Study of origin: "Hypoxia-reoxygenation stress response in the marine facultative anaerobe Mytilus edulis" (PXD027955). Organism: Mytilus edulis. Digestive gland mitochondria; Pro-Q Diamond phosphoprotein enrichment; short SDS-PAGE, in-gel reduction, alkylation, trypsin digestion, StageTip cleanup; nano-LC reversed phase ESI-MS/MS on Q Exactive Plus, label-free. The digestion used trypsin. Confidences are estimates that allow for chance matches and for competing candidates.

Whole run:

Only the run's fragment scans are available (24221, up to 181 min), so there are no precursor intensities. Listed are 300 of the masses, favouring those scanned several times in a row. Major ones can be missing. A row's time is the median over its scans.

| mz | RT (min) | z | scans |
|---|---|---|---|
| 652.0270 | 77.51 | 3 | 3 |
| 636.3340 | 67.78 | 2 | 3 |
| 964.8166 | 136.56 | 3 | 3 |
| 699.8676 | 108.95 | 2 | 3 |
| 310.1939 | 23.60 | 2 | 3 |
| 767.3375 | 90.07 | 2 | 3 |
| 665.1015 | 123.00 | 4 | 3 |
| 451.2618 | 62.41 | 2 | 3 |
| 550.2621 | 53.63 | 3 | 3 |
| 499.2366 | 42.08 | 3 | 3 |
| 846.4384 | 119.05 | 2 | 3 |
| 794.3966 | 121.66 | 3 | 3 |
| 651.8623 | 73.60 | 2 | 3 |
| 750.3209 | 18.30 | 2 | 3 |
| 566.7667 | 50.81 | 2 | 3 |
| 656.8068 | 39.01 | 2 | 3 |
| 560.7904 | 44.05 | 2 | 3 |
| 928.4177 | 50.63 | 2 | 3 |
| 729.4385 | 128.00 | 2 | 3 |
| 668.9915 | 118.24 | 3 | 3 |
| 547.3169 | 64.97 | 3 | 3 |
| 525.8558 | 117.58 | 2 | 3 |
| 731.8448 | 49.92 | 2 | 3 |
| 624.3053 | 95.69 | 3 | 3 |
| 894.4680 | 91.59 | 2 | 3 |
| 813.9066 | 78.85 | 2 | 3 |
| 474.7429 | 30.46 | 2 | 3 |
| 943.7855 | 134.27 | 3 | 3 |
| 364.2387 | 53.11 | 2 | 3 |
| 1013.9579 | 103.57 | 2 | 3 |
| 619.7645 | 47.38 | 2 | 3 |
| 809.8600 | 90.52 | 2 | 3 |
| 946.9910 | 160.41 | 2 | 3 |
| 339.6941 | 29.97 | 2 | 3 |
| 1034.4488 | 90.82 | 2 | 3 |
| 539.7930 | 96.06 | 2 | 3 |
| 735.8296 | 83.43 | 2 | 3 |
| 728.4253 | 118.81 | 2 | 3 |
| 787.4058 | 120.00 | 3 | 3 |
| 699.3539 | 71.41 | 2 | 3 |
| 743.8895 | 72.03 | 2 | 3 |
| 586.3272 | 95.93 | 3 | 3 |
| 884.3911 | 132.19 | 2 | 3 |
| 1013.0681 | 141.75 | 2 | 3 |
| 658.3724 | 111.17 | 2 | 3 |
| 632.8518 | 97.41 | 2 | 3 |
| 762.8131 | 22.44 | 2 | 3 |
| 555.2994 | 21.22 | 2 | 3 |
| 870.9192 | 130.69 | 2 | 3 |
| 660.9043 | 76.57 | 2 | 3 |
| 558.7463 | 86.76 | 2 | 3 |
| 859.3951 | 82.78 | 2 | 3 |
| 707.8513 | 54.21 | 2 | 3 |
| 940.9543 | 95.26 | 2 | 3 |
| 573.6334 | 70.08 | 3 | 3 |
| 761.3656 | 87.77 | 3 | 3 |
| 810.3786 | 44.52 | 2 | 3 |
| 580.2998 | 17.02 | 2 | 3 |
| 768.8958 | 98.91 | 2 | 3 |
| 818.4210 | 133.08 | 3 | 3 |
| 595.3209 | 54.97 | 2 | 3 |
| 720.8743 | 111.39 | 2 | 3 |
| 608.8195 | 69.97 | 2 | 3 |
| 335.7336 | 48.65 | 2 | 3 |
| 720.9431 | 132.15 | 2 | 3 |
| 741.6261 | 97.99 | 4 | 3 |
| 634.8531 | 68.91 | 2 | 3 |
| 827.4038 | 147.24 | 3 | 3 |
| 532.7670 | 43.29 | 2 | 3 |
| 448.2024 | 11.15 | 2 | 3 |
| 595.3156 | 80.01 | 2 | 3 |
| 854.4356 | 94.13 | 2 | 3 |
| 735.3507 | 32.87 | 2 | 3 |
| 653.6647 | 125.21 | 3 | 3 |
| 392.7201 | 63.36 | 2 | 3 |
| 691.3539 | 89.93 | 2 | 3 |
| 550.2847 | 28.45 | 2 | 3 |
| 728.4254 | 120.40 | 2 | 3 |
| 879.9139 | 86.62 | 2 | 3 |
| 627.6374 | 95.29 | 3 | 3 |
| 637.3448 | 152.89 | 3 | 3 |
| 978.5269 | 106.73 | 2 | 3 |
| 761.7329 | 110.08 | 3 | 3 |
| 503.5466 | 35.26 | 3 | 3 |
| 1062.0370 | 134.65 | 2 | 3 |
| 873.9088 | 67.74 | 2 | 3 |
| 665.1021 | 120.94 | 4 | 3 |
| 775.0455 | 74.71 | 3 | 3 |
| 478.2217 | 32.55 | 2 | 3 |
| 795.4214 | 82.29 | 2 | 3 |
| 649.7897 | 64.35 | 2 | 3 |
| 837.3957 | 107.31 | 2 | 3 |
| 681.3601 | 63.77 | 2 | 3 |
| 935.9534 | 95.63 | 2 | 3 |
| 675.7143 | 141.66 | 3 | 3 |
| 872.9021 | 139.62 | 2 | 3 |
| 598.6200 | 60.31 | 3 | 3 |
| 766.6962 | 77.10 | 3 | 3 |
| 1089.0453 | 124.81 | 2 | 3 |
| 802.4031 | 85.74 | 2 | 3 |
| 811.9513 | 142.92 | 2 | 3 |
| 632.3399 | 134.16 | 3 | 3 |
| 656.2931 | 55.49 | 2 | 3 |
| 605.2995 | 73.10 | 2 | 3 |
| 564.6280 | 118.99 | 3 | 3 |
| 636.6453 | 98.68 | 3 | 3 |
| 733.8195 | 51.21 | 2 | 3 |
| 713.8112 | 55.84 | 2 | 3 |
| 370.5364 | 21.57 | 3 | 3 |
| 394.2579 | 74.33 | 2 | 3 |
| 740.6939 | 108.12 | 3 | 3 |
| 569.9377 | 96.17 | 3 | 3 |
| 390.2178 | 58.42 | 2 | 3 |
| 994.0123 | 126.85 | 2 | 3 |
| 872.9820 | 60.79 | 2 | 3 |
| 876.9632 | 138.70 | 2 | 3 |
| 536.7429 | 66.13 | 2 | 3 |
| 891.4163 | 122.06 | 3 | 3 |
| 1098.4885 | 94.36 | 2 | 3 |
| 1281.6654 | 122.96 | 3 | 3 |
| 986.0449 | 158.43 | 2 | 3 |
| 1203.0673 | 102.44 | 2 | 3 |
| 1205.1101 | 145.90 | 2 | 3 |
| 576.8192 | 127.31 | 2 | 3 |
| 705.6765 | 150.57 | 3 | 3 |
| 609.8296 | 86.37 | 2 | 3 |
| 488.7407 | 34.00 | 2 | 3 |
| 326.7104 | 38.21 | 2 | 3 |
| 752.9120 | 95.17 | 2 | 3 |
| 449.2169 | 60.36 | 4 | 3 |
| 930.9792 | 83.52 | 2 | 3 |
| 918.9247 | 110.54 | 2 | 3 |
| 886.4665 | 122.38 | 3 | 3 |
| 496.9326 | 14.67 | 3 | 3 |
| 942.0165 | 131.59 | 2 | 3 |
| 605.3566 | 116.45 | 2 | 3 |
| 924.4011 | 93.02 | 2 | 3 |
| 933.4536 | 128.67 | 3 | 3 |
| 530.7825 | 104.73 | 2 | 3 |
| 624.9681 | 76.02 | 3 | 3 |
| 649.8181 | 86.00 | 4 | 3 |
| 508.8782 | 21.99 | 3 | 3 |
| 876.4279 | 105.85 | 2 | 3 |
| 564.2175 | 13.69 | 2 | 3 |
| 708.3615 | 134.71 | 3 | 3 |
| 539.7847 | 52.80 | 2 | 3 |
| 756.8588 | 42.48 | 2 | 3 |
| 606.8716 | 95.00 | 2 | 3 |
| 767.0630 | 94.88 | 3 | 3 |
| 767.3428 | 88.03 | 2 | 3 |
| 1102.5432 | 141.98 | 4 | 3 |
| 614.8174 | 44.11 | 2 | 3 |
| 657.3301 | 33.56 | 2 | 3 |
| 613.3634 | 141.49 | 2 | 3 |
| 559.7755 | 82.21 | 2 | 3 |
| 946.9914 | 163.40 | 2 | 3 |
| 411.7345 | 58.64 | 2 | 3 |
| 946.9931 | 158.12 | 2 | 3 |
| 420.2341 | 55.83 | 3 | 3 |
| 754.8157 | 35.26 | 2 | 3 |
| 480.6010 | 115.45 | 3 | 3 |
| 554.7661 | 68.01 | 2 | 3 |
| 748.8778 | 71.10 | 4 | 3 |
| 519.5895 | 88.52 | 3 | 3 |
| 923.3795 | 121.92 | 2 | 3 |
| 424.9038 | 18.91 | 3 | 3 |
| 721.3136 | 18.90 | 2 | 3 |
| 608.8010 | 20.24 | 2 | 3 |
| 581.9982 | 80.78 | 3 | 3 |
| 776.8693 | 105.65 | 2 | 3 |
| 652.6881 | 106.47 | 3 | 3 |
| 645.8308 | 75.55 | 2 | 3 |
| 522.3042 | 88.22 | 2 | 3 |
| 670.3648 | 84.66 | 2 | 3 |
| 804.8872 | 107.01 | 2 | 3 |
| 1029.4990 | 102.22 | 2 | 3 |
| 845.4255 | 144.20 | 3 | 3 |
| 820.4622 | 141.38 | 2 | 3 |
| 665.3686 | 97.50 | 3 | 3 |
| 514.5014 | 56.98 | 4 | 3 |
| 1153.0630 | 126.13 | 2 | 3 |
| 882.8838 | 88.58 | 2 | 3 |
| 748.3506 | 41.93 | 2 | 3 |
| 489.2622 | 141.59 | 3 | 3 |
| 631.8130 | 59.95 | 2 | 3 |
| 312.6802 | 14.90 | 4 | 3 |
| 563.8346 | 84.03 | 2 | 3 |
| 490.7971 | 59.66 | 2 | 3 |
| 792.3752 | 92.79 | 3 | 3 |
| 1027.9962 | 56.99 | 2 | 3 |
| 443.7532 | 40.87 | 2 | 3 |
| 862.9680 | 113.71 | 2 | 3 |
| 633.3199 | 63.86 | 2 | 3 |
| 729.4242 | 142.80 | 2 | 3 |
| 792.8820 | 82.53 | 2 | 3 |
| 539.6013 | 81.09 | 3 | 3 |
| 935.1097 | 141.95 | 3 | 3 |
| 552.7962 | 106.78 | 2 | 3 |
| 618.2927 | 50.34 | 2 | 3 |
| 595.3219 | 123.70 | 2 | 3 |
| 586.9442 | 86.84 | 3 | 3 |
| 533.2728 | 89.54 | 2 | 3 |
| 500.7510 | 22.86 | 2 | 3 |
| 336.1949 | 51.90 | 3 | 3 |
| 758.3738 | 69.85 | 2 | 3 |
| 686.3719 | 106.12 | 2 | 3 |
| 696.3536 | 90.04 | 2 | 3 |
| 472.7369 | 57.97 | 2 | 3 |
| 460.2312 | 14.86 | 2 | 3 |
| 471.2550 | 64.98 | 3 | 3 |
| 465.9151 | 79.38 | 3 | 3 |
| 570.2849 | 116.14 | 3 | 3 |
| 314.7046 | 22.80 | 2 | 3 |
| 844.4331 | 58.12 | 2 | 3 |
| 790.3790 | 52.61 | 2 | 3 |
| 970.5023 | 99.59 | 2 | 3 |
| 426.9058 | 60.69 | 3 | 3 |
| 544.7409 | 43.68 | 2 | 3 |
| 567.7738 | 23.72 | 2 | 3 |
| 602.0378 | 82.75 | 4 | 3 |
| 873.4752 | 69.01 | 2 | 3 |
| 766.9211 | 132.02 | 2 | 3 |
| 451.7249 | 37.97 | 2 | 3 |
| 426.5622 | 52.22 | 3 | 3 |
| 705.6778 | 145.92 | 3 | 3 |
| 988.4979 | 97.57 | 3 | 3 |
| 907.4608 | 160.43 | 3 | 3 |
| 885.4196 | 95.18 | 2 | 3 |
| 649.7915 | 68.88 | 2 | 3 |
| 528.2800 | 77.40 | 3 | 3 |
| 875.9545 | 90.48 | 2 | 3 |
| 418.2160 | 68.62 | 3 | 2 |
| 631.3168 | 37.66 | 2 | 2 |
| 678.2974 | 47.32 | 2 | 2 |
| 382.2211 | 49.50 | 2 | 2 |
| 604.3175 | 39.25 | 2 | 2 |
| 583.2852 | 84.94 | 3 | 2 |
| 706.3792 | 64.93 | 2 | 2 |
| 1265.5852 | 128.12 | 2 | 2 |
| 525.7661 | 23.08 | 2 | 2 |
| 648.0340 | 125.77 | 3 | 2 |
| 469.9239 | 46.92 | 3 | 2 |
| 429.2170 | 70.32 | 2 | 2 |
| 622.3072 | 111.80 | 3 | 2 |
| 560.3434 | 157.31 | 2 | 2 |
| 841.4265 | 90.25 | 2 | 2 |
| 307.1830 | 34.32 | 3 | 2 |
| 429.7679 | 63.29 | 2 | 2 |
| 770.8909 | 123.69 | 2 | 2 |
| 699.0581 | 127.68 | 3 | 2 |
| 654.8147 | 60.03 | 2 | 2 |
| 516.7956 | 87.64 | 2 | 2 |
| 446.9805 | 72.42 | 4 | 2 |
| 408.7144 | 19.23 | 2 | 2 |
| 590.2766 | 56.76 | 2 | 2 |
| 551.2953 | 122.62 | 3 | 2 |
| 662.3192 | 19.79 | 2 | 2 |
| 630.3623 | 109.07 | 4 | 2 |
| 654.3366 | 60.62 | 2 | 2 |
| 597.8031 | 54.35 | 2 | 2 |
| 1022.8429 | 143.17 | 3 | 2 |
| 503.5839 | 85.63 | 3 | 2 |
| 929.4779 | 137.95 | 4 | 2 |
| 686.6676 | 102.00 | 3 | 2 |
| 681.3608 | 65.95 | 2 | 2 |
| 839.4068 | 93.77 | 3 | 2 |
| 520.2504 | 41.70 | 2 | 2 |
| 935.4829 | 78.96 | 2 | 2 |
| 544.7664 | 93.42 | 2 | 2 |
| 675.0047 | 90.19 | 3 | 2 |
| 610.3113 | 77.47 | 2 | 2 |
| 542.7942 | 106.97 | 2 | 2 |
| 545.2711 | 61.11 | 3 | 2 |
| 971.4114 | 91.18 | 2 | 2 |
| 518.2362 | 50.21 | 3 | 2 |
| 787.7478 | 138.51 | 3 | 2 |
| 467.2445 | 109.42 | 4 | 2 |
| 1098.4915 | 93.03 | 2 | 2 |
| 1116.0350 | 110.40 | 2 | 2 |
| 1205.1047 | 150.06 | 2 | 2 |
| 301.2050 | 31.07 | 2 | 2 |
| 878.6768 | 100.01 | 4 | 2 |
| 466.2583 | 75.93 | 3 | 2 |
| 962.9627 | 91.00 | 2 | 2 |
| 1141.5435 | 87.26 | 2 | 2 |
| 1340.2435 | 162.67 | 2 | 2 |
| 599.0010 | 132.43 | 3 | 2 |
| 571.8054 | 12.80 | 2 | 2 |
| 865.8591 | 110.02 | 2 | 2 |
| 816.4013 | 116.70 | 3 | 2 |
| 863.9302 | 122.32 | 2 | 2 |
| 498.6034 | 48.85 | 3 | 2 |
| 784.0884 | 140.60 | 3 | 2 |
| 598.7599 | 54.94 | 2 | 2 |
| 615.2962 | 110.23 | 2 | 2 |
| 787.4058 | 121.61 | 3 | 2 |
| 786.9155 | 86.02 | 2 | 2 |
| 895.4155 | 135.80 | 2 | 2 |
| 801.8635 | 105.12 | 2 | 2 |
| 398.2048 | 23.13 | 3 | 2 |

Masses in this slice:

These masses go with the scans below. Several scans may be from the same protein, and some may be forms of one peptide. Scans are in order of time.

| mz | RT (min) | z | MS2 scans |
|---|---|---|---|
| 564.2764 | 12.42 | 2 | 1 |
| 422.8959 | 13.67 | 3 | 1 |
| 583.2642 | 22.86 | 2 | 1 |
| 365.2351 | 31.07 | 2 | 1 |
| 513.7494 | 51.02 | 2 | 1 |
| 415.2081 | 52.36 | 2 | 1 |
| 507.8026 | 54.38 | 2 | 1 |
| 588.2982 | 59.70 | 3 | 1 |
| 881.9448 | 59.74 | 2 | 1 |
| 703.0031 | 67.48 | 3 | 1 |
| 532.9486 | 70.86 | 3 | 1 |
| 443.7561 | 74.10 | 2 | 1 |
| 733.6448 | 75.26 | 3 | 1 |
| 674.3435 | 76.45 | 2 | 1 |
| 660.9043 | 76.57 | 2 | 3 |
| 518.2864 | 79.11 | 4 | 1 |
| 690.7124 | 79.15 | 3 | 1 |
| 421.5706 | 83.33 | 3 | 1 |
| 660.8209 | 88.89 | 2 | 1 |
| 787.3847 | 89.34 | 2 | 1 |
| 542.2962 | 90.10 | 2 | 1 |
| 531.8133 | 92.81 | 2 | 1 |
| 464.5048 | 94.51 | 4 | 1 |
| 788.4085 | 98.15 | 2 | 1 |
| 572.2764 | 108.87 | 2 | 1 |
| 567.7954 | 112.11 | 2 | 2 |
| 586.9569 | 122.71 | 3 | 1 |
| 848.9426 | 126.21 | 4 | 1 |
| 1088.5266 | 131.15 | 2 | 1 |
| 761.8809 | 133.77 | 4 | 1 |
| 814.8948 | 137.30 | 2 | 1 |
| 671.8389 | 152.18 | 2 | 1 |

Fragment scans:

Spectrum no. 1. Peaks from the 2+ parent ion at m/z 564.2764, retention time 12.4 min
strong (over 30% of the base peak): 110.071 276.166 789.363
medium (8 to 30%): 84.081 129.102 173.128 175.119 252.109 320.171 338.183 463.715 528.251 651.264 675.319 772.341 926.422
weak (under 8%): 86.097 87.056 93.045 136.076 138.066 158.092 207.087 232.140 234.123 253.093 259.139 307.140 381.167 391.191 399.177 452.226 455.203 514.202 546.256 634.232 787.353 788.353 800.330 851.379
Sequence: SLHNFHDTR at M+1
Certainty: 0.90
Marked peaks: 175.119 is y1; 276.166 is y2; 391.191 is y3; 528.251 is y4; 675.319 is y5; 789.363 is y6; 926.422 is y7; 463.715 is y7 2+; 338.183 is b3; 452.226 is b4; 851.379 is b7; 158.092 is y1-NH3; 259.139 is y2-NH3; 772.341 is y6-NH3; 455.203 is y7-NH3 2+; 320.171 is b3-H2O; 173.128 is a2; 252.109 is internal HN; 253.093 is internal HD; 399.177 is internal HNF; 514.202 is internal NFHD; 86.097 is L/I immonium; 87.056 is N immonium; 110.071 is H immonium

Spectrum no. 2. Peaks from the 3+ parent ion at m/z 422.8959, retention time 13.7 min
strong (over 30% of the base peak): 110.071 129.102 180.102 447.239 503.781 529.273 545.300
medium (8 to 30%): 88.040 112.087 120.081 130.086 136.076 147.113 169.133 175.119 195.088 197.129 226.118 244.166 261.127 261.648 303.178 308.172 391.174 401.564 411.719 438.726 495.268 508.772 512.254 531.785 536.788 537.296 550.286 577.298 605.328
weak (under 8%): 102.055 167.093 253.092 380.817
Sequence: IM[+15.9949]IAHRPEQR
Certainty: 0.99
Marked peaks: 175.119 is y1; 303.178 is y2; 529.273 is y4; 411.719 is y6 2+; 447.239 is y7 2+; 503.781 is y8 2+; 577.298 is y9 2+; 261.127 is b2; 438.726 is y7-NH3 2+; 495.268 is y8-NH3 2+; 545.300 is y9-CH4SO 2+; 197.129 is b2-CH4SO; 401.564 is p-CH4SO 3+; 102.055 is E immonium; 110.071 is H immonium; 112.087 is R-NH3 immonium

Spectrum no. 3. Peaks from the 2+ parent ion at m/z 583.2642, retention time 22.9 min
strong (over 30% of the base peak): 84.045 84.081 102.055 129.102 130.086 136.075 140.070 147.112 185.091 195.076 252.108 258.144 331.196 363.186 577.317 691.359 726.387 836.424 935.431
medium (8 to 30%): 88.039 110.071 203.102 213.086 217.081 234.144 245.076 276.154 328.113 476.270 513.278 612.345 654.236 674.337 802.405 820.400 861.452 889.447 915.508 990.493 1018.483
Sequence: ETDENTISEK
Certainty: 0.99
Marked peaks: 147.112 is y1; 276.154 is y2; 363.186 is y3; 476.270 is y4; 577.317 is y5; 691.359 is y6; 820.400 is y7; 935.431 is y8; 129.102 is y1-H2O; 130.086 is y1-NH3; 258.144 is y2-H2O; 674.337 is y6-NH3; 213.086 is b2-H2O; 328.113 is b3-H2O; 102.055 is a1; 203.102 is a2; 217.081 is internal TD; 245.076 is internal DE; 84.045 is E-H2O immonium; 84.081 is K-NH3 immonium; 88.039 is D immonium

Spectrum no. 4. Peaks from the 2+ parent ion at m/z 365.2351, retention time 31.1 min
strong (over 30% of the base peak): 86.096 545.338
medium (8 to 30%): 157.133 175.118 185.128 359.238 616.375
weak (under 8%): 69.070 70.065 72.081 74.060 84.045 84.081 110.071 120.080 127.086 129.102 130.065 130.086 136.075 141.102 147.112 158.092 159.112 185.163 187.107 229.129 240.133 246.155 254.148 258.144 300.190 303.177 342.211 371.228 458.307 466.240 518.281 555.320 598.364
Sequence: IASVIAR
Certainty: 0.99
Marked peaks: 175.118 is y1; 246.155 is y2; 359.238 is y3; 458.307 is y4; 545.338 is y5; 616.375 is y6; 185.128 is b2; 371.228 is b4; 158.092 is y1-NH3; 229.129 is y2-NH3; 342.211 is y3-NH3; 598.364 is y6-H2O; 254.148 is b3-H2O; 157.133 is a2; 159.112 is internal SV-CO; 187.107 is internal SV; 240.133 is internal ASV-H2O; 258.144 is internal ASV; 300.190 is internal SVI; 72.081 is V immonium; 86.096 is L/I immonium

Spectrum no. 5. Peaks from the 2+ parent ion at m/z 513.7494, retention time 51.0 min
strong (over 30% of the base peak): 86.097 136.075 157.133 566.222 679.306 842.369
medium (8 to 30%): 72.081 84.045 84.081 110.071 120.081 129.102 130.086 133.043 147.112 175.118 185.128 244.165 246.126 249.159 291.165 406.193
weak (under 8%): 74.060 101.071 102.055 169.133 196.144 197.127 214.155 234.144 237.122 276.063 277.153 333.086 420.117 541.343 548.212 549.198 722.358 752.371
Sequence: ALYIC[+57.0215]DGSK
Certainty: 0.99
Marked peaks: 147.112 is y1; 234.144 is y2; 291.165 is y3; 406.193 is y4; 566.222 is y5; 679.306 is y6; 842.369 is y7; 185.128 is b2; 129.102 is y1-H2O; 130.086 is y1-NH3; 548.212 is y5-H2O; 549.198 is y5-NH3; 157.133 is a2; 249.159 is internal LY-CO; 276.063 is internal C[+57.0215]D; 277.153 is internal LY; 333.086 is internal C[+57.0215]DG; 420.117 is internal C[+57.0215]DGS; 84.081 is K-NH3 immonium; 86.097 is L/I immonium; 133.043 is C(cam) immonium; 136.075 is Y immonium

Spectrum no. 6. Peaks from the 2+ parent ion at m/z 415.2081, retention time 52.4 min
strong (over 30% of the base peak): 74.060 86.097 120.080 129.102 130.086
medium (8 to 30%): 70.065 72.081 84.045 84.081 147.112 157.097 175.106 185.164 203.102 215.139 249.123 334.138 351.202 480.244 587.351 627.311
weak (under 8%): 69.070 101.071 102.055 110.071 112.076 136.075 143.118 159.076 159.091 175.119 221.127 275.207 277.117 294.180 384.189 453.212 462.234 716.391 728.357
Sequence: TTFEGFK
Certainty: 0.99
Marked peaks: 147.112 is y1; 294.180 is y2; 351.202 is y3; 480.244 is y4; 627.311 is y5; 728.357 is y6; 203.102 is b2; 129.102 is y1-H2O; 130.086 is y1-NH3; 462.234 is y4-H2O; 74.060 is a1; 175.106 is a2; 221.127 is internal TF-CO; 249.123 is internal TF; 277.117 is internal FE; 334.138 is internal FEG; 84.045 is E-H2O immonium; 84.081 is K-NH3 immonium; 102.055 is E immonium; 120.080 is F immonium

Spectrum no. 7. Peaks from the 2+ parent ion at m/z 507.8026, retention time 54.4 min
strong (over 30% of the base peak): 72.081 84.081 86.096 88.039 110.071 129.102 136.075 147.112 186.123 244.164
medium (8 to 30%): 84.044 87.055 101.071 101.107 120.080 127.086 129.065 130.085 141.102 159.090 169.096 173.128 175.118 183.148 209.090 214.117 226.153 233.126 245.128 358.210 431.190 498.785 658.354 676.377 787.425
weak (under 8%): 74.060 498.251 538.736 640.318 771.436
Sequence: KVDAPFIPK
Certainty: 0.99
Marked peaks: 147.112 is y1; 244.164 is y2; 787.425 is y7; 658.354 is b6; 771.436 is b7; 129.102 is y1-H2O; 130.085 is y1-NH3; 226.153 is y2-H2O; 101.107 is a1; 358.210 is internal PFI; 431.190 is internal DAPF; 72.081 is V immonium; 84.081 is K-NH3 immonium; 86.096 is L/I immonium; 88.039 is D immonium; 120.080 is F immonium

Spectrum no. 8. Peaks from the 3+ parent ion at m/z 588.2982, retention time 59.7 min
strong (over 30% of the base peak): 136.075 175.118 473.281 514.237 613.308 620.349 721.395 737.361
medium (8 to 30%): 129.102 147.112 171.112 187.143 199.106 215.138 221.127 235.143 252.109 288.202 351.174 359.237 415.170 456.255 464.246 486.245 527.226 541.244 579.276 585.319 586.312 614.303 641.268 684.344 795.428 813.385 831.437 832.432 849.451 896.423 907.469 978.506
Sequence: VYNHVAETQTFNALR
Certainty: 0.99
Marked peaks: 175.118 is y1; 288.202 is y2; 359.237 is y3; 473.281 is y4; 620.349 is y5; 721.395 is y6; 849.451 is y7; 514.237 is b4; 613.308 is b5; 684.344 is b6; 813.385 is b7; 456.255 is y4-NH3; 831.437 is y7-H2O; 832.432 is y7-NH3; 896.423 is b8-H2O; 235.143 is a2; 486.245 is a4; 171.112 is internal VA; 252.109 is internal NH; 351.174 is internal NHV; 415.170 is internal YNH; 136.075 is Y immonium

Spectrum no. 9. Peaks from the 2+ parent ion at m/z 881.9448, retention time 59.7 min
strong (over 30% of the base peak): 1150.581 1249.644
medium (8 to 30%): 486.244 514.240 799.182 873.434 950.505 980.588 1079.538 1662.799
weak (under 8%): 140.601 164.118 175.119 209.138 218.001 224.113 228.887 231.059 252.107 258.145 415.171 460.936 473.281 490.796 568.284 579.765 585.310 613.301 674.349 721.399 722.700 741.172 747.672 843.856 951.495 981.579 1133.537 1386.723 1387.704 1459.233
The same neutral mass as scan 8, in a different charge state and at about the same time. The peaks in common include scan 8's b4, b5, y1, y4 and y6.
Sequence: VYNHVAETQTFNALR
Certainty: 0.99
Marked peaks: 175.119 is y1; 473.281 is y4; 721.399 is y6; 950.505 is y8; 1079.538 is y9; 1150.581 is y10; 1249.644 is y11; 1386.723 is y12; 514.240 is b4; 613.301 is b5; 1133.537 is y10-NH3; 486.244 is a4; 585.310 is a5; 873.434 is p-NH3 2+; 224.113 is internal NH-CO; 252.107 is internal NH; 415.171 is internal YNH

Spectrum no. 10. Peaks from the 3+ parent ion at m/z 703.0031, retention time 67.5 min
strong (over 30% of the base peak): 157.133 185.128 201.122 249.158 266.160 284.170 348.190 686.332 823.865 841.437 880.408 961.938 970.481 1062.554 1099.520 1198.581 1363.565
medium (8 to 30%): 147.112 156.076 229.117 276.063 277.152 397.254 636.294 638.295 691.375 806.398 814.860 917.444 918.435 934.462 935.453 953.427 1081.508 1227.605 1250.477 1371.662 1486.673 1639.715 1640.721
Compared with scan 5, the neutral mass is about 1080.50 Da heavier. Recurring here: scan 5's b2 and y1. Moved by the same mass: that scan's y3 to 1371.662 (y12 here).
Sequence: ALYIC[+57.0215]DGSKEESDEIIHK
Certainty: 0.99
Marked peaks: 147.112 is y1; 284.170 is y2; 397.254 is y3; 841.437 is y7; 970.481 is y8; 1099.520 is y9; 1227.605 is y10; 1371.662 is y12; 686.332 is y12 2+; 823.865 is y14 2+; 880.408 is y15 2+; 961.938 is y16 2+; 185.128 is b2; 348.190 is b3; 266.160 is y2-H2O; 1081.508 is y9-H2O; 814.860 is y14-H2O 2+; 953.427 is y16-NH3 2+; 157.133 is a2; 249.158 is internal LY-CO; 276.063 is internal C[+57.0215]D; 277.152 is internal LY

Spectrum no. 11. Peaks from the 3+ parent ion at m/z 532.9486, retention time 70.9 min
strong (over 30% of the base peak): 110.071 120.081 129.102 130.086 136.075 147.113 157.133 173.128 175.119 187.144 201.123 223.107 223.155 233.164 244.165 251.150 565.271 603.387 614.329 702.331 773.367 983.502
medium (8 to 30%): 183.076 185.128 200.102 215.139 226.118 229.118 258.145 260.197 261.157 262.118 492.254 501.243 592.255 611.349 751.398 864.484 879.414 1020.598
Sequence: HLSYLPLAHNFER
Certainty: 0.99
Marked peaks: 175.119 is y1; 226.118 is y3 2+; 565.271 is y4; 702.331 is y5; 773.367 is y6; 983.502 is y8; 492.254 is y8 2+; 251.150 is b2; 501.243 is b4; 614.329 is b5; 223.155 is a2; 157.133 is internal LA-CO; 173.128 is internal LS-CO; 185.128 is internal LA; 201.123 is internal LS; 262.118 is internal NF; 110.071 is H immonium; 120.081 is F immonium; 136.075 is Y immonium

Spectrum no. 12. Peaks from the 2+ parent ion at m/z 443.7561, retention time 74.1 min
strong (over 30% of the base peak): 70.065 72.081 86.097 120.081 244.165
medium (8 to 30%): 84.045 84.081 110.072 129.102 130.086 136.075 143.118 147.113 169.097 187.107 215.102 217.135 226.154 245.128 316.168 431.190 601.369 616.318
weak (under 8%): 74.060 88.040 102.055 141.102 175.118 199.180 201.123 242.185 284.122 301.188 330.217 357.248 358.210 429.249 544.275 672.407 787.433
Against scan 7, the neutral mass is about 128.09 Da lighter. Shared peaks include scan 7's y1, y2 and y7.
Sequence: VDAPFIPK
Certainty: 0.99
Marked peaks: 147.113 is y1; 244.165 is y2; 357.248 is y3; 601.369 is y5; 301.188 is y5 2+; 672.407 is y6; 787.433 is y7; 215.102 is b2; 129.102 is y1-H2O; 130.086 is y1-NH3; 226.154 is y2-H2O; 187.107 is a2; 141.102 is internal AP-CO; 169.097 is internal AP; 217.135 is internal PF-CO; 245.128 is internal PF; 284.122 is internal DAP; 358.210 is internal PFI; 429.249 is internal APFI; 431.190 is internal DAPF; 70.065 is P immonium; 72.081 is V immonium; 84.081 is K-NH3 immonium; 86.097 is L/I immonium; 88.040 is D immonium; 120.081 is F immonium

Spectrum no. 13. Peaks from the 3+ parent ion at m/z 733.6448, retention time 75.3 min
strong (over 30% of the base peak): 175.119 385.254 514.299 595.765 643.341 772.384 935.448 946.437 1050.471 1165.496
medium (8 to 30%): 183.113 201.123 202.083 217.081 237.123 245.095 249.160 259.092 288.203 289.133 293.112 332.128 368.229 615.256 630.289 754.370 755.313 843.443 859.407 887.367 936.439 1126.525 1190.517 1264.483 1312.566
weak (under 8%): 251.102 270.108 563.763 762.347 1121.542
Sequence: C[+57.0215]KGPGDASNFDDYEEEPLR
Certainty: 0.99
Marked peaks: 175.119 is y1; 288.203 is y2; 385.254 is y3; 514.299 is y4; 643.341 is y5; 772.384 is y6; 935.448 is y7; 1050.471 is y8; 1165.496 is y9; 1312.566 is y10; 289.133 is b2; 615.256 is b6; 887.367 is b9; 1264.483 is b12; 368.229 is y3-NH3; 754.370 is y6-H2O; 755.313 is b8-H2O; 202.083 is internal SN; 259.092 is internal EE; 270.108 is internal PGD; 293.112 is internal YE

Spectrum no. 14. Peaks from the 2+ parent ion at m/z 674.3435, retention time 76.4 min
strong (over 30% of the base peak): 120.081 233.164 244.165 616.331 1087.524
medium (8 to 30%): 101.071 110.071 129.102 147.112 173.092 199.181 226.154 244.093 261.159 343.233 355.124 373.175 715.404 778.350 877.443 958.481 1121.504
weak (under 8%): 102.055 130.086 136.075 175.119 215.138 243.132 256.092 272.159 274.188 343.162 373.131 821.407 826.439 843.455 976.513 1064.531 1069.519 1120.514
Sequence: FLEDQVGTDVPK
Certainty: 0.99
Marked peaks: 147.112 is y1; 244.165 is y2; 343.233 is y3; 616.331 is y6; 843.455 is y8; 958.481 is y9; 1087.524 is y10; 261.159 is b2; 129.102 is y1-H2O; 130.086 is y1-NH3; 226.154 is y2-H2O; 1069.519 is y10-H2O; 233.164 is a2; 215.138 is internal LE-CO; 243.132 is internal LE; 244.093 is internal DQ; 343.162 is internal DQV; 101.071 is Q immonium; 102.055 is E immonium; 120.081 is F immonium

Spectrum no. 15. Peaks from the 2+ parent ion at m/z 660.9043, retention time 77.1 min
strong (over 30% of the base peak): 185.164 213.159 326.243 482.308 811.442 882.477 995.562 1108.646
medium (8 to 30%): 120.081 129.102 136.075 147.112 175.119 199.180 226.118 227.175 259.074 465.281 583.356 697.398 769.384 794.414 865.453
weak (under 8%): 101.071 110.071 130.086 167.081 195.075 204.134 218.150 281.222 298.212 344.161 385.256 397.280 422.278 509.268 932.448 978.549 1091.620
Sequence: unassigned

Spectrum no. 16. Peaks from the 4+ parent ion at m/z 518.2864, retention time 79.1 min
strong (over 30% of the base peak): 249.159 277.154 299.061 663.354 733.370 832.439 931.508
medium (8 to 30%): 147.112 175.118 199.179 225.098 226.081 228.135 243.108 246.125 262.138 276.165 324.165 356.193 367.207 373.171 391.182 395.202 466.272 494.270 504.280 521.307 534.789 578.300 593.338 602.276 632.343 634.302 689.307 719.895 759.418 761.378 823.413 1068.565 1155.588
Sequence: YIINQIGISHVVVDKEDK
Certainty: 0.99
Marked peaks: 147.112 is y1; 262.138 is y2; 391.182 is y3; 634.302 is y5; 733.370 is y6; 832.439 is y7; 931.508 is y8; 1068.565 is y9; 534.789 is y9 2+; 1155.588 is y10; 578.300 is y10 2+; 663.354 is y12 2+; 719.895 is y13 2+; 277.154 is b2; 504.280 is b4; 632.343 is b5; 373.171 is y3-H2O; 249.159 is a2; 225.098 is internal SH; 228.135 is internal IN; 243.108 is internal NQ; 324.165 is internal SHV; 356.193 is internal INQ; 395.202 is internal GISH

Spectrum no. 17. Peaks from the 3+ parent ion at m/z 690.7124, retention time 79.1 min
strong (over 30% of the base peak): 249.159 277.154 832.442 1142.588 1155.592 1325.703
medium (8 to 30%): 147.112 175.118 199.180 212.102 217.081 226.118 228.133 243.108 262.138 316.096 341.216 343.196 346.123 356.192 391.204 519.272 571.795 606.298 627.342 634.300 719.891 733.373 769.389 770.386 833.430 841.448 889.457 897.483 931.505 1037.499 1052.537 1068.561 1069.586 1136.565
Same neutral mass as scan 16, in a different charge state and at about the same time. Recurring here: that scan's y2, y5, y6, y7, y8, y9, y10 and y13 2+.
Sequence: YIINQIGISHVVVDKEDK
Certainty: 0.99
Marked peaks: 147.112 is y1; 262.138 is y2; 519.272 is y4; 634.300 is y5; 733.373 is y6; 832.442 is y7; 931.505 is y8; 1068.561 is y9; 1155.592 is y10; 1325.703 is y12; 719.891 is y13 2+; 897.483 is y16 2+; 277.154 is b2; 249.159 is a2; 228.133 is internal IN; 243.108 is internal NQ; 341.216 is internal IIN; 343.196 is internal VDK; 356.192 is internal INQ

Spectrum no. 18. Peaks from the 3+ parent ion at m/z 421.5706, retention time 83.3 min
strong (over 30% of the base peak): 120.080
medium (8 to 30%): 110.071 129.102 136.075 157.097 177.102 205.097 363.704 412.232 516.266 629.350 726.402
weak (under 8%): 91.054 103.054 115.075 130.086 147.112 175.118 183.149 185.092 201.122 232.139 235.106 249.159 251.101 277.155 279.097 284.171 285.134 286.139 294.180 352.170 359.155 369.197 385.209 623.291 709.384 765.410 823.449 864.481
Sequence: IDGLVLKDDFK
Certainty: 0.85
Marked peaks: 147.112 is y1; 294.180 is y2; 765.410 is y6; 864.481 is y7; 286.139 is b3; 129.102 is y1-H2O; 130.086 is y1-NH3; 277.155 is y2-NH3; 201.122 is a2; 359.155 is internal KDD; 385.209 is internal DGLV; 120.080 is F immonium
Likely interfering peptide: FGFSPPLFHGR, charge 3, m/z 421.22; its peaks: 175.118 is y1; 205.097 is b2; 232.139 is y2; 369.197 is y3; 516.266 is y4; 629.350 is y5; 726.402 is y6; 823.449 is y7

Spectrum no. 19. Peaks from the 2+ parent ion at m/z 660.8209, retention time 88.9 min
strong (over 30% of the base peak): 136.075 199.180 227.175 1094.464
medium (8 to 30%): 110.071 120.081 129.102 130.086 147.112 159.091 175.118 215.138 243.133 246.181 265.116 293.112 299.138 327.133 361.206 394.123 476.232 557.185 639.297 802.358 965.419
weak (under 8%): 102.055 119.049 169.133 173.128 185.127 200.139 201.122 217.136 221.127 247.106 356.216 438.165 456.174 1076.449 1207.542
Sequence: LLEYYYDDVK
Certainty: 0.99
Marked peaks: 147.112 is y1; 246.181 is y2; 361.206 is y3; 476.232 is y4; 639.297 is y5; 802.358 is y6; 965.419 is y7; 1094.464 is y8; 1207.542 is y9; 227.175 is b2; 356.216 is b3; 129.102 is y1-H2O; 130.086 is y1-NH3; 1076.449 is y8-H2O; 199.180 is a2; 215.138 is internal LE-CO; 243.133 is internal LE; 265.116 is internal EY-CO; 293.112 is internal EY; 299.138 is internal YY-CO; 327.133 is internal YY; 394.123 is internal YDD; 438.165 is internal EYY-H2O; 456.174 is internal EYY; 557.185 is internal YYDD; 102.055 is E immonium; 136.075 is Y immonium

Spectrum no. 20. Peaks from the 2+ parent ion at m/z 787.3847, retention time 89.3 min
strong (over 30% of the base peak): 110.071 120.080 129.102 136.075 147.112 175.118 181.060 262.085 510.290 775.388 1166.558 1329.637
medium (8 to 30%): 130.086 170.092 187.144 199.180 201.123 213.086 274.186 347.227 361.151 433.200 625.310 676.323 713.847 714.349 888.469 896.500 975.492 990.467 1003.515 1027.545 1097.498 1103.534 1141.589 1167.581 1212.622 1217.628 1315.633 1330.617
Sequence: NM[+15.9949]VANMSSVIYSIK at M+1
Certainty: 0.90
Marked peaks: 147.112 is y1; 347.227 is y3; 510.290 is y4; 896.500 is y8; 1027.545 is y9; 1141.589 is y10; 1212.622 is y11; 262.085 is b2; 361.151 is b3; 129.102 is y1-H2O; 130.086 is y1-NH3; 136.075 is Y immonium

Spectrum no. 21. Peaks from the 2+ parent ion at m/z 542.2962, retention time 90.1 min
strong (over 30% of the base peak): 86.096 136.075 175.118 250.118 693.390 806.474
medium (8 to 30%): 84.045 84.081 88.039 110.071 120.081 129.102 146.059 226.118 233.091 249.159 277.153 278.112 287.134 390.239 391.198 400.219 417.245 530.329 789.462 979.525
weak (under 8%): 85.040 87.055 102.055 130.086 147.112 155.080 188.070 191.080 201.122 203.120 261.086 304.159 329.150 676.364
Sequence: NYIYLLER
Certainty: 0.99
Marked peaks: 175.118 is y1; 304.159 is y2; 417.245 is y3; 530.329 is y4; 693.390 is y5; 806.474 is y6; 278.112 is b2; 391.198 is b3; 287.134 is y2-NH3; 400.219 is y3-NH3; 676.364 is y5-NH3; 261.086 is b2-NH3; 87.055 is a1; 250.118 is a2; 249.159 is internal YI-CO; 277.153 is internal YI; 390.239 is internal IYL; 84.045 is E-H2O immonium; 86.096 is L/I immonium; 102.055 is E immonium; 136.075 is Y immonium

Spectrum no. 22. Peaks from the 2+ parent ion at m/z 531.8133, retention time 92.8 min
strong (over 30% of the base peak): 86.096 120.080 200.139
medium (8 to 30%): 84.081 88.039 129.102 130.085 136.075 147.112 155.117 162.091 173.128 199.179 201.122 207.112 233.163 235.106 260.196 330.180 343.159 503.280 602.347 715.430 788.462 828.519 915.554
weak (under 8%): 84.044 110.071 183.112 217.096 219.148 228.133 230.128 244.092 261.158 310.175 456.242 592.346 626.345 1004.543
Sequence: FSLIVNELK
Certainty: 0.99
Marked peaks: 147.112 is y1; 260.196 is y2; 503.280 is y4; 602.347 is y5; 715.430 is y6; 828.519 is y7; 915.554 is y8; 235.106 is b2; 129.102 is y1-H2O; 130.085 is y1-NH3; 217.096 is b2-H2O; 330.180 is b3-H2O; 207.112 is a2; 173.128 is internal SL-CO; 183.112 is internal SL-H2O; 201.122 is internal SL; 244.092 is internal NE; 343.159 is internal VNE; 456.242 is internal IVNE; 84.044 is E-H2O immonium; 84.081 is K-NH3 immonium; 86.096 is L/I immonium; 120.080 is F immonium

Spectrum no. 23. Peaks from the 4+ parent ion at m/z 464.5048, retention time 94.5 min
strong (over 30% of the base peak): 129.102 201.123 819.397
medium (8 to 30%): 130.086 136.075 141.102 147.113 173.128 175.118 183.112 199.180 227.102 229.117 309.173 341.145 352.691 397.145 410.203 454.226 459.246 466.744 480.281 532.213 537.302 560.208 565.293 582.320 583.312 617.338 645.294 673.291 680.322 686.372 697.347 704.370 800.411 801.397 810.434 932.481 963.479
Sequence: DLKPENLLIDSHGYLK
Certainty: 0.99
Marked peaks: 147.113 is y1; 480.281 is y4; 617.338 is y5; 309.173 is y5 2+; 704.370 is y6; 352.691 is y6 2+; 819.397 is y7; 410.203 is y7 2+; 932.481 is y8; 466.744 is y8 2+; 229.117 is b2; 583.312 is b5; 697.347 is b6; 810.434 is b7; 459.246 is b12 3+; 129.102 is y1-H2O; 130.086 is y1-NH3; 565.293 is b5-H2O; 680.322 is b6-NH3; 201.123 is a2; 227.102 is internal PE; 341.145 is internal PEN; 397.145 is internal DSHG; 454.226 is internal PENL; 136.075 is Y immonium

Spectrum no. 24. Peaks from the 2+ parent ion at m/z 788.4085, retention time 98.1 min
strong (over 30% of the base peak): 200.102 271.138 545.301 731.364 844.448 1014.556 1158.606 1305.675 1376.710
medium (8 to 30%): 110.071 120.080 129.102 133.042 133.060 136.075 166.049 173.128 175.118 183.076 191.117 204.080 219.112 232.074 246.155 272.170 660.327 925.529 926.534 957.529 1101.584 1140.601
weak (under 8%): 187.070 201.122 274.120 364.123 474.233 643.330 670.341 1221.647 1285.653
Sequence: AQAFGSGLIADGLEAR
Certainty: 0.99
Marked peaks: 175.118 is y1; 246.155 is y2; 545.301 is y5; 660.327 is y6; 731.364 is y7; 844.448 is y8; 957.529 is y9; 1014.556 is y10; 1101.584 is y11; 1158.606 is y12; 1305.675 is y13; 1376.710 is y14; 200.102 is b2; 271.138 is b3; 1140.601 is y12-H2O; 183.076 is b2-NH3; 187.070 is internal AD; 191.117 is internal AF-CO; 219.112 is internal AF; 120.080 is F immonium

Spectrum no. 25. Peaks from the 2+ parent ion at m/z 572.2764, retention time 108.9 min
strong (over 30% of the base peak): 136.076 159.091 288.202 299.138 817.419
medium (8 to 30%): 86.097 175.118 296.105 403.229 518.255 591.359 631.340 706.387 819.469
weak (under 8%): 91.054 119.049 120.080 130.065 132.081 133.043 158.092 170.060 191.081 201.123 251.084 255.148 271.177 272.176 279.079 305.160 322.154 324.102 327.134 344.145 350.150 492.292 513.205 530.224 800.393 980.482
Sequence: YYWLDDIR
Certainty: 0.99
Marked peaks: 175.118 is y1; 288.202 is y2; 403.229 is y3; 518.255 is y4; 631.340 is y5; 817.419 is y6; 980.482 is y7; 327.134 is b2; 158.092 is y1-NH3; 271.177 is y2-NH3; 800.393 is y6-NH3; 299.138 is a2; 322.154 is internal YW-CO; 344.145 is internal LDD; 350.150 is internal YW; 530.224 is internal WLDD; 86.097 is L/I immonium; 136.076 is Y immonium; 159.091 is W immonium
Likely interfering peptide: C[+57.0215]YLDVGLFR, charge 2, m/z 571.79; its peaks: 324.102 is b2; 492.292 is y4; 591.359 is y5; 706.387 is y6; 819.469 is y7

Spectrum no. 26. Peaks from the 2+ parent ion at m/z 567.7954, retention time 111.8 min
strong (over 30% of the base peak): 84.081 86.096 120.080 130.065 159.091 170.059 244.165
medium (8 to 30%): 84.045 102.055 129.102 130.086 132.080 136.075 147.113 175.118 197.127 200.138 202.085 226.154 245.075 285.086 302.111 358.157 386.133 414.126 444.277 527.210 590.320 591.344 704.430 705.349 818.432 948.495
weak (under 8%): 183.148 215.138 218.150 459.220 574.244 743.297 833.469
Sequence: WDELFSIPK
Certainty: 0.50
Close rivals: WDELFSLPK, 0.50
Marked peaks, taking the likeliest candidate: 147.113 is y1; 244.165 is y2; 444.277 is y4; 591.344 is y5; 704.430 is y6; 833.469 is y7; 948.495 is y8; 302.111 is b2; 129.102 is y1-H2O; 130.086 is y1-NH3; 226.154 is y2-H2O; 245.075 is internal DE; 358.157 is internal DEL; 84.045 is E-H2O immonium; 84.081 is K-NH3 immonium; 86.096 is L/I immonium; 102.055 is E immonium; 120.080 is F immonium; 159.091 is W immonium

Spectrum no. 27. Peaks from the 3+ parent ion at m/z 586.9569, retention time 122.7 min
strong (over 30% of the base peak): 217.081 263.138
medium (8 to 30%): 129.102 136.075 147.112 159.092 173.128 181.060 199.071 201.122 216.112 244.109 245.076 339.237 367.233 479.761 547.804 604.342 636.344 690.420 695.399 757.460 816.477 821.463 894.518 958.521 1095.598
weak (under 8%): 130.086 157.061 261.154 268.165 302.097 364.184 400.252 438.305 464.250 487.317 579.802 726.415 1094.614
Sequence: DEGWLAEHMLIM[+15.9949]GLK
Certainty: 0.99
Marked peaks: 147.112 is y1; 464.250 is y4; 690.420 is y6; 821.463 is y7; 958.521 is y8; 479.761 is y8 2+; 579.802 is y10 2+; 636.344 is y11 2+; 245.076 is b2; 302.097 is b3; 129.102 is y1-H2O; 130.086 is y1-NH3; 400.252 is y4-CH4SO; 757.460 is y7-CH4SO; 894.518 is y8-CH4SO; 547.804 is y10-CH4SO 2+; 604.342 is y11-CH4SO 2+; 217.081 is a2; 159.092 is W immonium

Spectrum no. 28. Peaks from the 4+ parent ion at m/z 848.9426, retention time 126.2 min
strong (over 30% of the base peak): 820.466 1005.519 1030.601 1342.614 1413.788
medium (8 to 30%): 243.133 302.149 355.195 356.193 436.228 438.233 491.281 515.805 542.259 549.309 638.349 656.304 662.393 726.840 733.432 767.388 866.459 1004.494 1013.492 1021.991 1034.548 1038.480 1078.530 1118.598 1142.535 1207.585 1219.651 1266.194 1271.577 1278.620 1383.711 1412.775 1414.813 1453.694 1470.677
Sequence: FTAPASQC[+57.0215]PIIHPDWEKPEGVPISAIIFGGR at M+2
Certainty: 0.90
Marked peaks: 436.228 is y4; 549.309 is y5; 662.393 is y6; 733.432 is y7; 820.466 is y8; 1030.601 is y10; 515.805 is y10 2+; 1412.775 is y14; 1034.548 is y19 2+; 302.149 is b3-H2O; 355.195 is internal EKP; 656.304 is internal PDWEK; 1413.788 is y14 iso1

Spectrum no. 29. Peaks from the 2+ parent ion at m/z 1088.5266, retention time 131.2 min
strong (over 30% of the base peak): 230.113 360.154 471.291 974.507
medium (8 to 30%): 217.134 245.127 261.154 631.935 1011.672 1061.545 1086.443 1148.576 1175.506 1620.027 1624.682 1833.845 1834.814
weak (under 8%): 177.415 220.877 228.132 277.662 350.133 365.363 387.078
Sequence: TQLPFDYYSSPFC[+57.0215]VPIGGK
Certainty: 0.90
Marked peaks: 261.154 is y3; 471.291 is y5; 974.507 is y9; 1061.545 is y10; 1148.576 is y11; 1833.845 is y16; 230.113 is b2; 217.134 is internal PF-CO; 228.132 is internal IGG; 245.127 is internal PF; 360.154 is internal PFD

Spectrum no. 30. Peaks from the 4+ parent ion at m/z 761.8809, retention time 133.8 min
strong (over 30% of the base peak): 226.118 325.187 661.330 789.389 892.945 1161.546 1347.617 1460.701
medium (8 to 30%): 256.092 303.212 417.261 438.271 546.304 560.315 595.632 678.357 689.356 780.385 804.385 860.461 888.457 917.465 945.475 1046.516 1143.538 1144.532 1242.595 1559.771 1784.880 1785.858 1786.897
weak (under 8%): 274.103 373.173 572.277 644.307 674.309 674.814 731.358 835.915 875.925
Sequence: RFLEDQVGTDVPQVIWDELDEQEKR
Certainty: 0.99
Marked peaks: 303.212 is y2; 560.315 is y4; 689.356 is y5; 804.385 is y6; 917.465 is y7; 1347.617 is y10; 674.309 is y10 2+; 1460.701 is y11; 1559.771 is y12; 780.385 is y12 2+; 1784.880 is y14; 892.945 is y14 2+; 595.632 is y14 3+; 417.261 is b3; 546.304 is b4; 661.330 is b5; 789.389 is b6; 888.457 is b7; 945.475 is b8; 1046.516 is b9; 1161.546 is b10; 644.307 is b5-NH3; 1143.538 is b10-H2O; 1144.532 is b10-NH3; 572.277 is b10-H2O 2+; 1242.595 is b11-H2O; 860.461 is a7; 226.118 is internal PQ; 256.092 is internal GTD-H2O; 274.103 is internal GTD; 325.187 is internal VPQ; 373.173 is internal VGTD; 438.271 is internal PQVI; 674.814 is y10 2+ iso1

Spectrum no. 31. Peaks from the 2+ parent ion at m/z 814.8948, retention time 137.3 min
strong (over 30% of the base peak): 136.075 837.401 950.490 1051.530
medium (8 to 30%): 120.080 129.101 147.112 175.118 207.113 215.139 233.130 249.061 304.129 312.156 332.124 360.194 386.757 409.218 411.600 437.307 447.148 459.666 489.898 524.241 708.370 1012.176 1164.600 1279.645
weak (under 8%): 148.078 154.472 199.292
Sequence: EGYDLTIEALDSFR
Certainty: 0.99
Marked peaks: 175.118 is y1; 409.218 is y3; 524.241 is y4; 708.370 is y6; 837.401 is y7; 950.490 is y8; 1051.530 is y9; 1164.600 is y10; 1279.645 is y11; 332.124 is b3-H2O; 447.148 is b4-H2O; 215.139 is internal LT; 120.080 is F immonium; 136.075 is Y immonium

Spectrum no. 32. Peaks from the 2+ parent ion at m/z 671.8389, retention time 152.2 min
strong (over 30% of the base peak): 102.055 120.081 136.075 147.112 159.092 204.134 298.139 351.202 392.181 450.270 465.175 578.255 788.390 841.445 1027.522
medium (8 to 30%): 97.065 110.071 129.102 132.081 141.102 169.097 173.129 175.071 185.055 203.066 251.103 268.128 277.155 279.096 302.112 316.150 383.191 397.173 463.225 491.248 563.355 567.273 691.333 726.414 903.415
Sequence: DSLWDYLVFGK
Certainty: 0.99
Marked peaks: 147.112 is y1; 204.134 is y2; 351.202 is y3; 450.270 is y4; 563.355 is y5; 726.414 is y6; 841.445 is y7; 1027.522 is y8; 203.066 is b2; 316.150 is b3; 129.102 is y1-H2O; 185.055 is b2-H2O; 298.139 is b3-H2O; 175.071 is a2; 251.103 is internal DY-CO; 277.155 is internal YL; 279.096 is internal DY; 302.112 is internal WD; 392.181 is internal DYL; 465.175 is internal WDY; 491.248 is internal DYLV; 578.255 is internal LWDY; 120.081 is F immonium; 136.075 is Y immonium; 159.092 is W immonium

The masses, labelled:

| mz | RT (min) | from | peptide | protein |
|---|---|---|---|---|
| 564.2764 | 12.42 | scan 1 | SLHNFHDTR at M+1 | Septin (A0A8S3RF37) |
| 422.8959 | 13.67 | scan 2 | IM[+15.9949]IAHRPEQR | a variant or close relative of phosphoenolpyruvate carboxykinase (GTP) (A0A8S3UYT5) |
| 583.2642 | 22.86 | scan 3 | ETDENTISEK | MRPS22 (A0A8S3U5S4) |
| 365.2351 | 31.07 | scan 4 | IASVIAR | phosphoenolpyruvate carboxykinase (GTP) (A0A8S3UYT5) |
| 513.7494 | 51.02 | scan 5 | ALYIC[+57.0215]DGSK | phosphoenolpyruvate carboxykinase (GTP) (A0A8S3UYT5) |
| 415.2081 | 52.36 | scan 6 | TTFEGFK | Long-chain-fatty-acid--CoA ligase (A0A8S3U202) |
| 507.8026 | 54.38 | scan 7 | KVDAPFIPK | cAMP-dependent protein kinase (A0A8S3Q8S5) |
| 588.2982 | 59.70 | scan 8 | VYNHVAETQTFNALR | MRPS22 (A0A8S3U5S4) |
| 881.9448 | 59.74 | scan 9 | VYNHVAETQTFNALR | MRPS22 (A0A8S3U5S4) |
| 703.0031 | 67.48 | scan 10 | ALYIC[+57.0215]DGSKEESDEIIHK | phosphoenolpyruvate carboxykinase (GTP) (A0A8S3UYT5) |
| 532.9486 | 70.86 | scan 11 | HLSYLPLAHNFER | Long-chain-fatty-acid--CoA ligase (A0A8S3U202) |
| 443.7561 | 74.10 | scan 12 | VDAPFIPK | cAMP-dependent protein kinase (A0A8S3Q8S5) |
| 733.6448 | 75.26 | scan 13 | C[+57.0215]KGPGDASNFDDYEEEPLR | cAMP-dependent protein kinase (A0A8S3Q8S5) |
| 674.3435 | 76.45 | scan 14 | FLEDQVGTDVPK | a variant or close relative of phosphoenolpyruvate carboxykinase (GTP) (A0A8S3UYT5) |
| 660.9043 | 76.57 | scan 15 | unknown | - |
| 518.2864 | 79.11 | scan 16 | YIINQIGISHVVVDKEDK | Long-chain-fatty-acid--CoA ligase (A0A8S3U202) |
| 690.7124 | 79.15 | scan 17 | YIINQIGISHVVVDKEDK | Long-chain-fatty-acid--CoA ligase (A0A8S3U202) |
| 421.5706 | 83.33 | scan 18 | IDGLVLKDDFK | Inverted formin-2 (A0A8S3QS70) |
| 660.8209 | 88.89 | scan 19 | LLEYYYDDVK | Long-chain-fatty-acid--CoA ligase (A0A8S3U202) |
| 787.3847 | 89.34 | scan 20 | NM[+15.9949]VANMSSVIYSIK at M+1 | Long-chain-fatty-acid--CoA ligase (A0A8S3U202) |
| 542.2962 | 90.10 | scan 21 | NYIYLLER | MRPS22 (A0A8S3U5S4) |
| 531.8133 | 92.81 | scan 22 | FSLIVNELK | Inverted formin-2 (A0A8S3QS70) |
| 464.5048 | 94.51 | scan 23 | DLKPENLLIDSHGYLK | cAMP-dependent protein kinase (A0A8S3Q8S5) |
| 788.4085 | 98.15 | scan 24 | AQAFGSGLIADGLEAR | Long-chain-fatty-acid--CoA ligase (A0A8S3U202) |
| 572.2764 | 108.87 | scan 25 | YYWLDDIR | phosphoenolpyruvate carboxykinase (GTP) (A0A8S3UYT5) |
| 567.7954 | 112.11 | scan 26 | WDELFSIPK (I or L uncertain) | phosphoenolpyruvate carboxykinase (GTP) (A0A8S3UYT5) |
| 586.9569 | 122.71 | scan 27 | DEGWLAEHMLIM[+15.9949]GLK | phosphoenolpyruvate carboxykinase (GTP) (A0A8S3UYT5) |
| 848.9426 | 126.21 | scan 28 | FTAPASQC[+57.0215]PIIHPDWEKPEGVPISAIIFGGR at M+2 | a variant or close relative of phosphoenolpyruvate carboxykinase (GTP) (A0A8S3UYT5) |
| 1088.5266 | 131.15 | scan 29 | TQLPFDYYSSPFC[+57.0215]VPIGGK | Transmembrane 9 superfamily member (A0A8S3Q065) |
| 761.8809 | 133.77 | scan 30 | RFLEDQVGTDVPQVIWDELDEQEKR | phosphoenolpyruvate carboxykinase (GTP) (A0A8S3UYT5) |
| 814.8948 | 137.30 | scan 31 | EGYDLTIEALDSFR | Inverted formin-2 (A0A8S3QS70) |
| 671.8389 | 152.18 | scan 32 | DSLWDYLVFGK | Long-chain-fatty-acid--CoA ligase (A0A8S3U202) |

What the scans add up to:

- Scans 2, 4, 5, 10, 14, 25, 26, 27, 28 and 30: 10 peptides of phosphoenolpyruvate carboxykinase (GTP) (MEDL_62370, A0A8S3UYT5) or of its close relatives.
- Scans 3, 8, 9 and 21: 3 peptides of MRPS22 (MEDL_51162, A0A8S3U5S4). These scans cover residues 143-150, 169-183 and 271-280 of its 321 residues.
- Scans 6, 11, 16, 17, 19, 20, 24 and 32: 7 peptides of Long-chain-fatty-acid--CoA ligase (MEDL_50360, A0A8S3U202). These scans cover residues 65-81, 115-130, 173-190, 275-288, 299-311 and 393-403 of its 682 residues.
- Scans 7, 12, 13 and 23: 4 peptides of cAMP-dependent protein kinase (MEDL_6156, A0A8S3Q8S5). These scans cover residues 167-182 and 378-405 of its 419 residues.
- Scans 18, 22 and 31: 3 peptides of Inverted formin-2 (MEDL_12791, A0A8S3QS70). These scans cover residues 169-182, 191-199 and 799-809 of its 974 residues.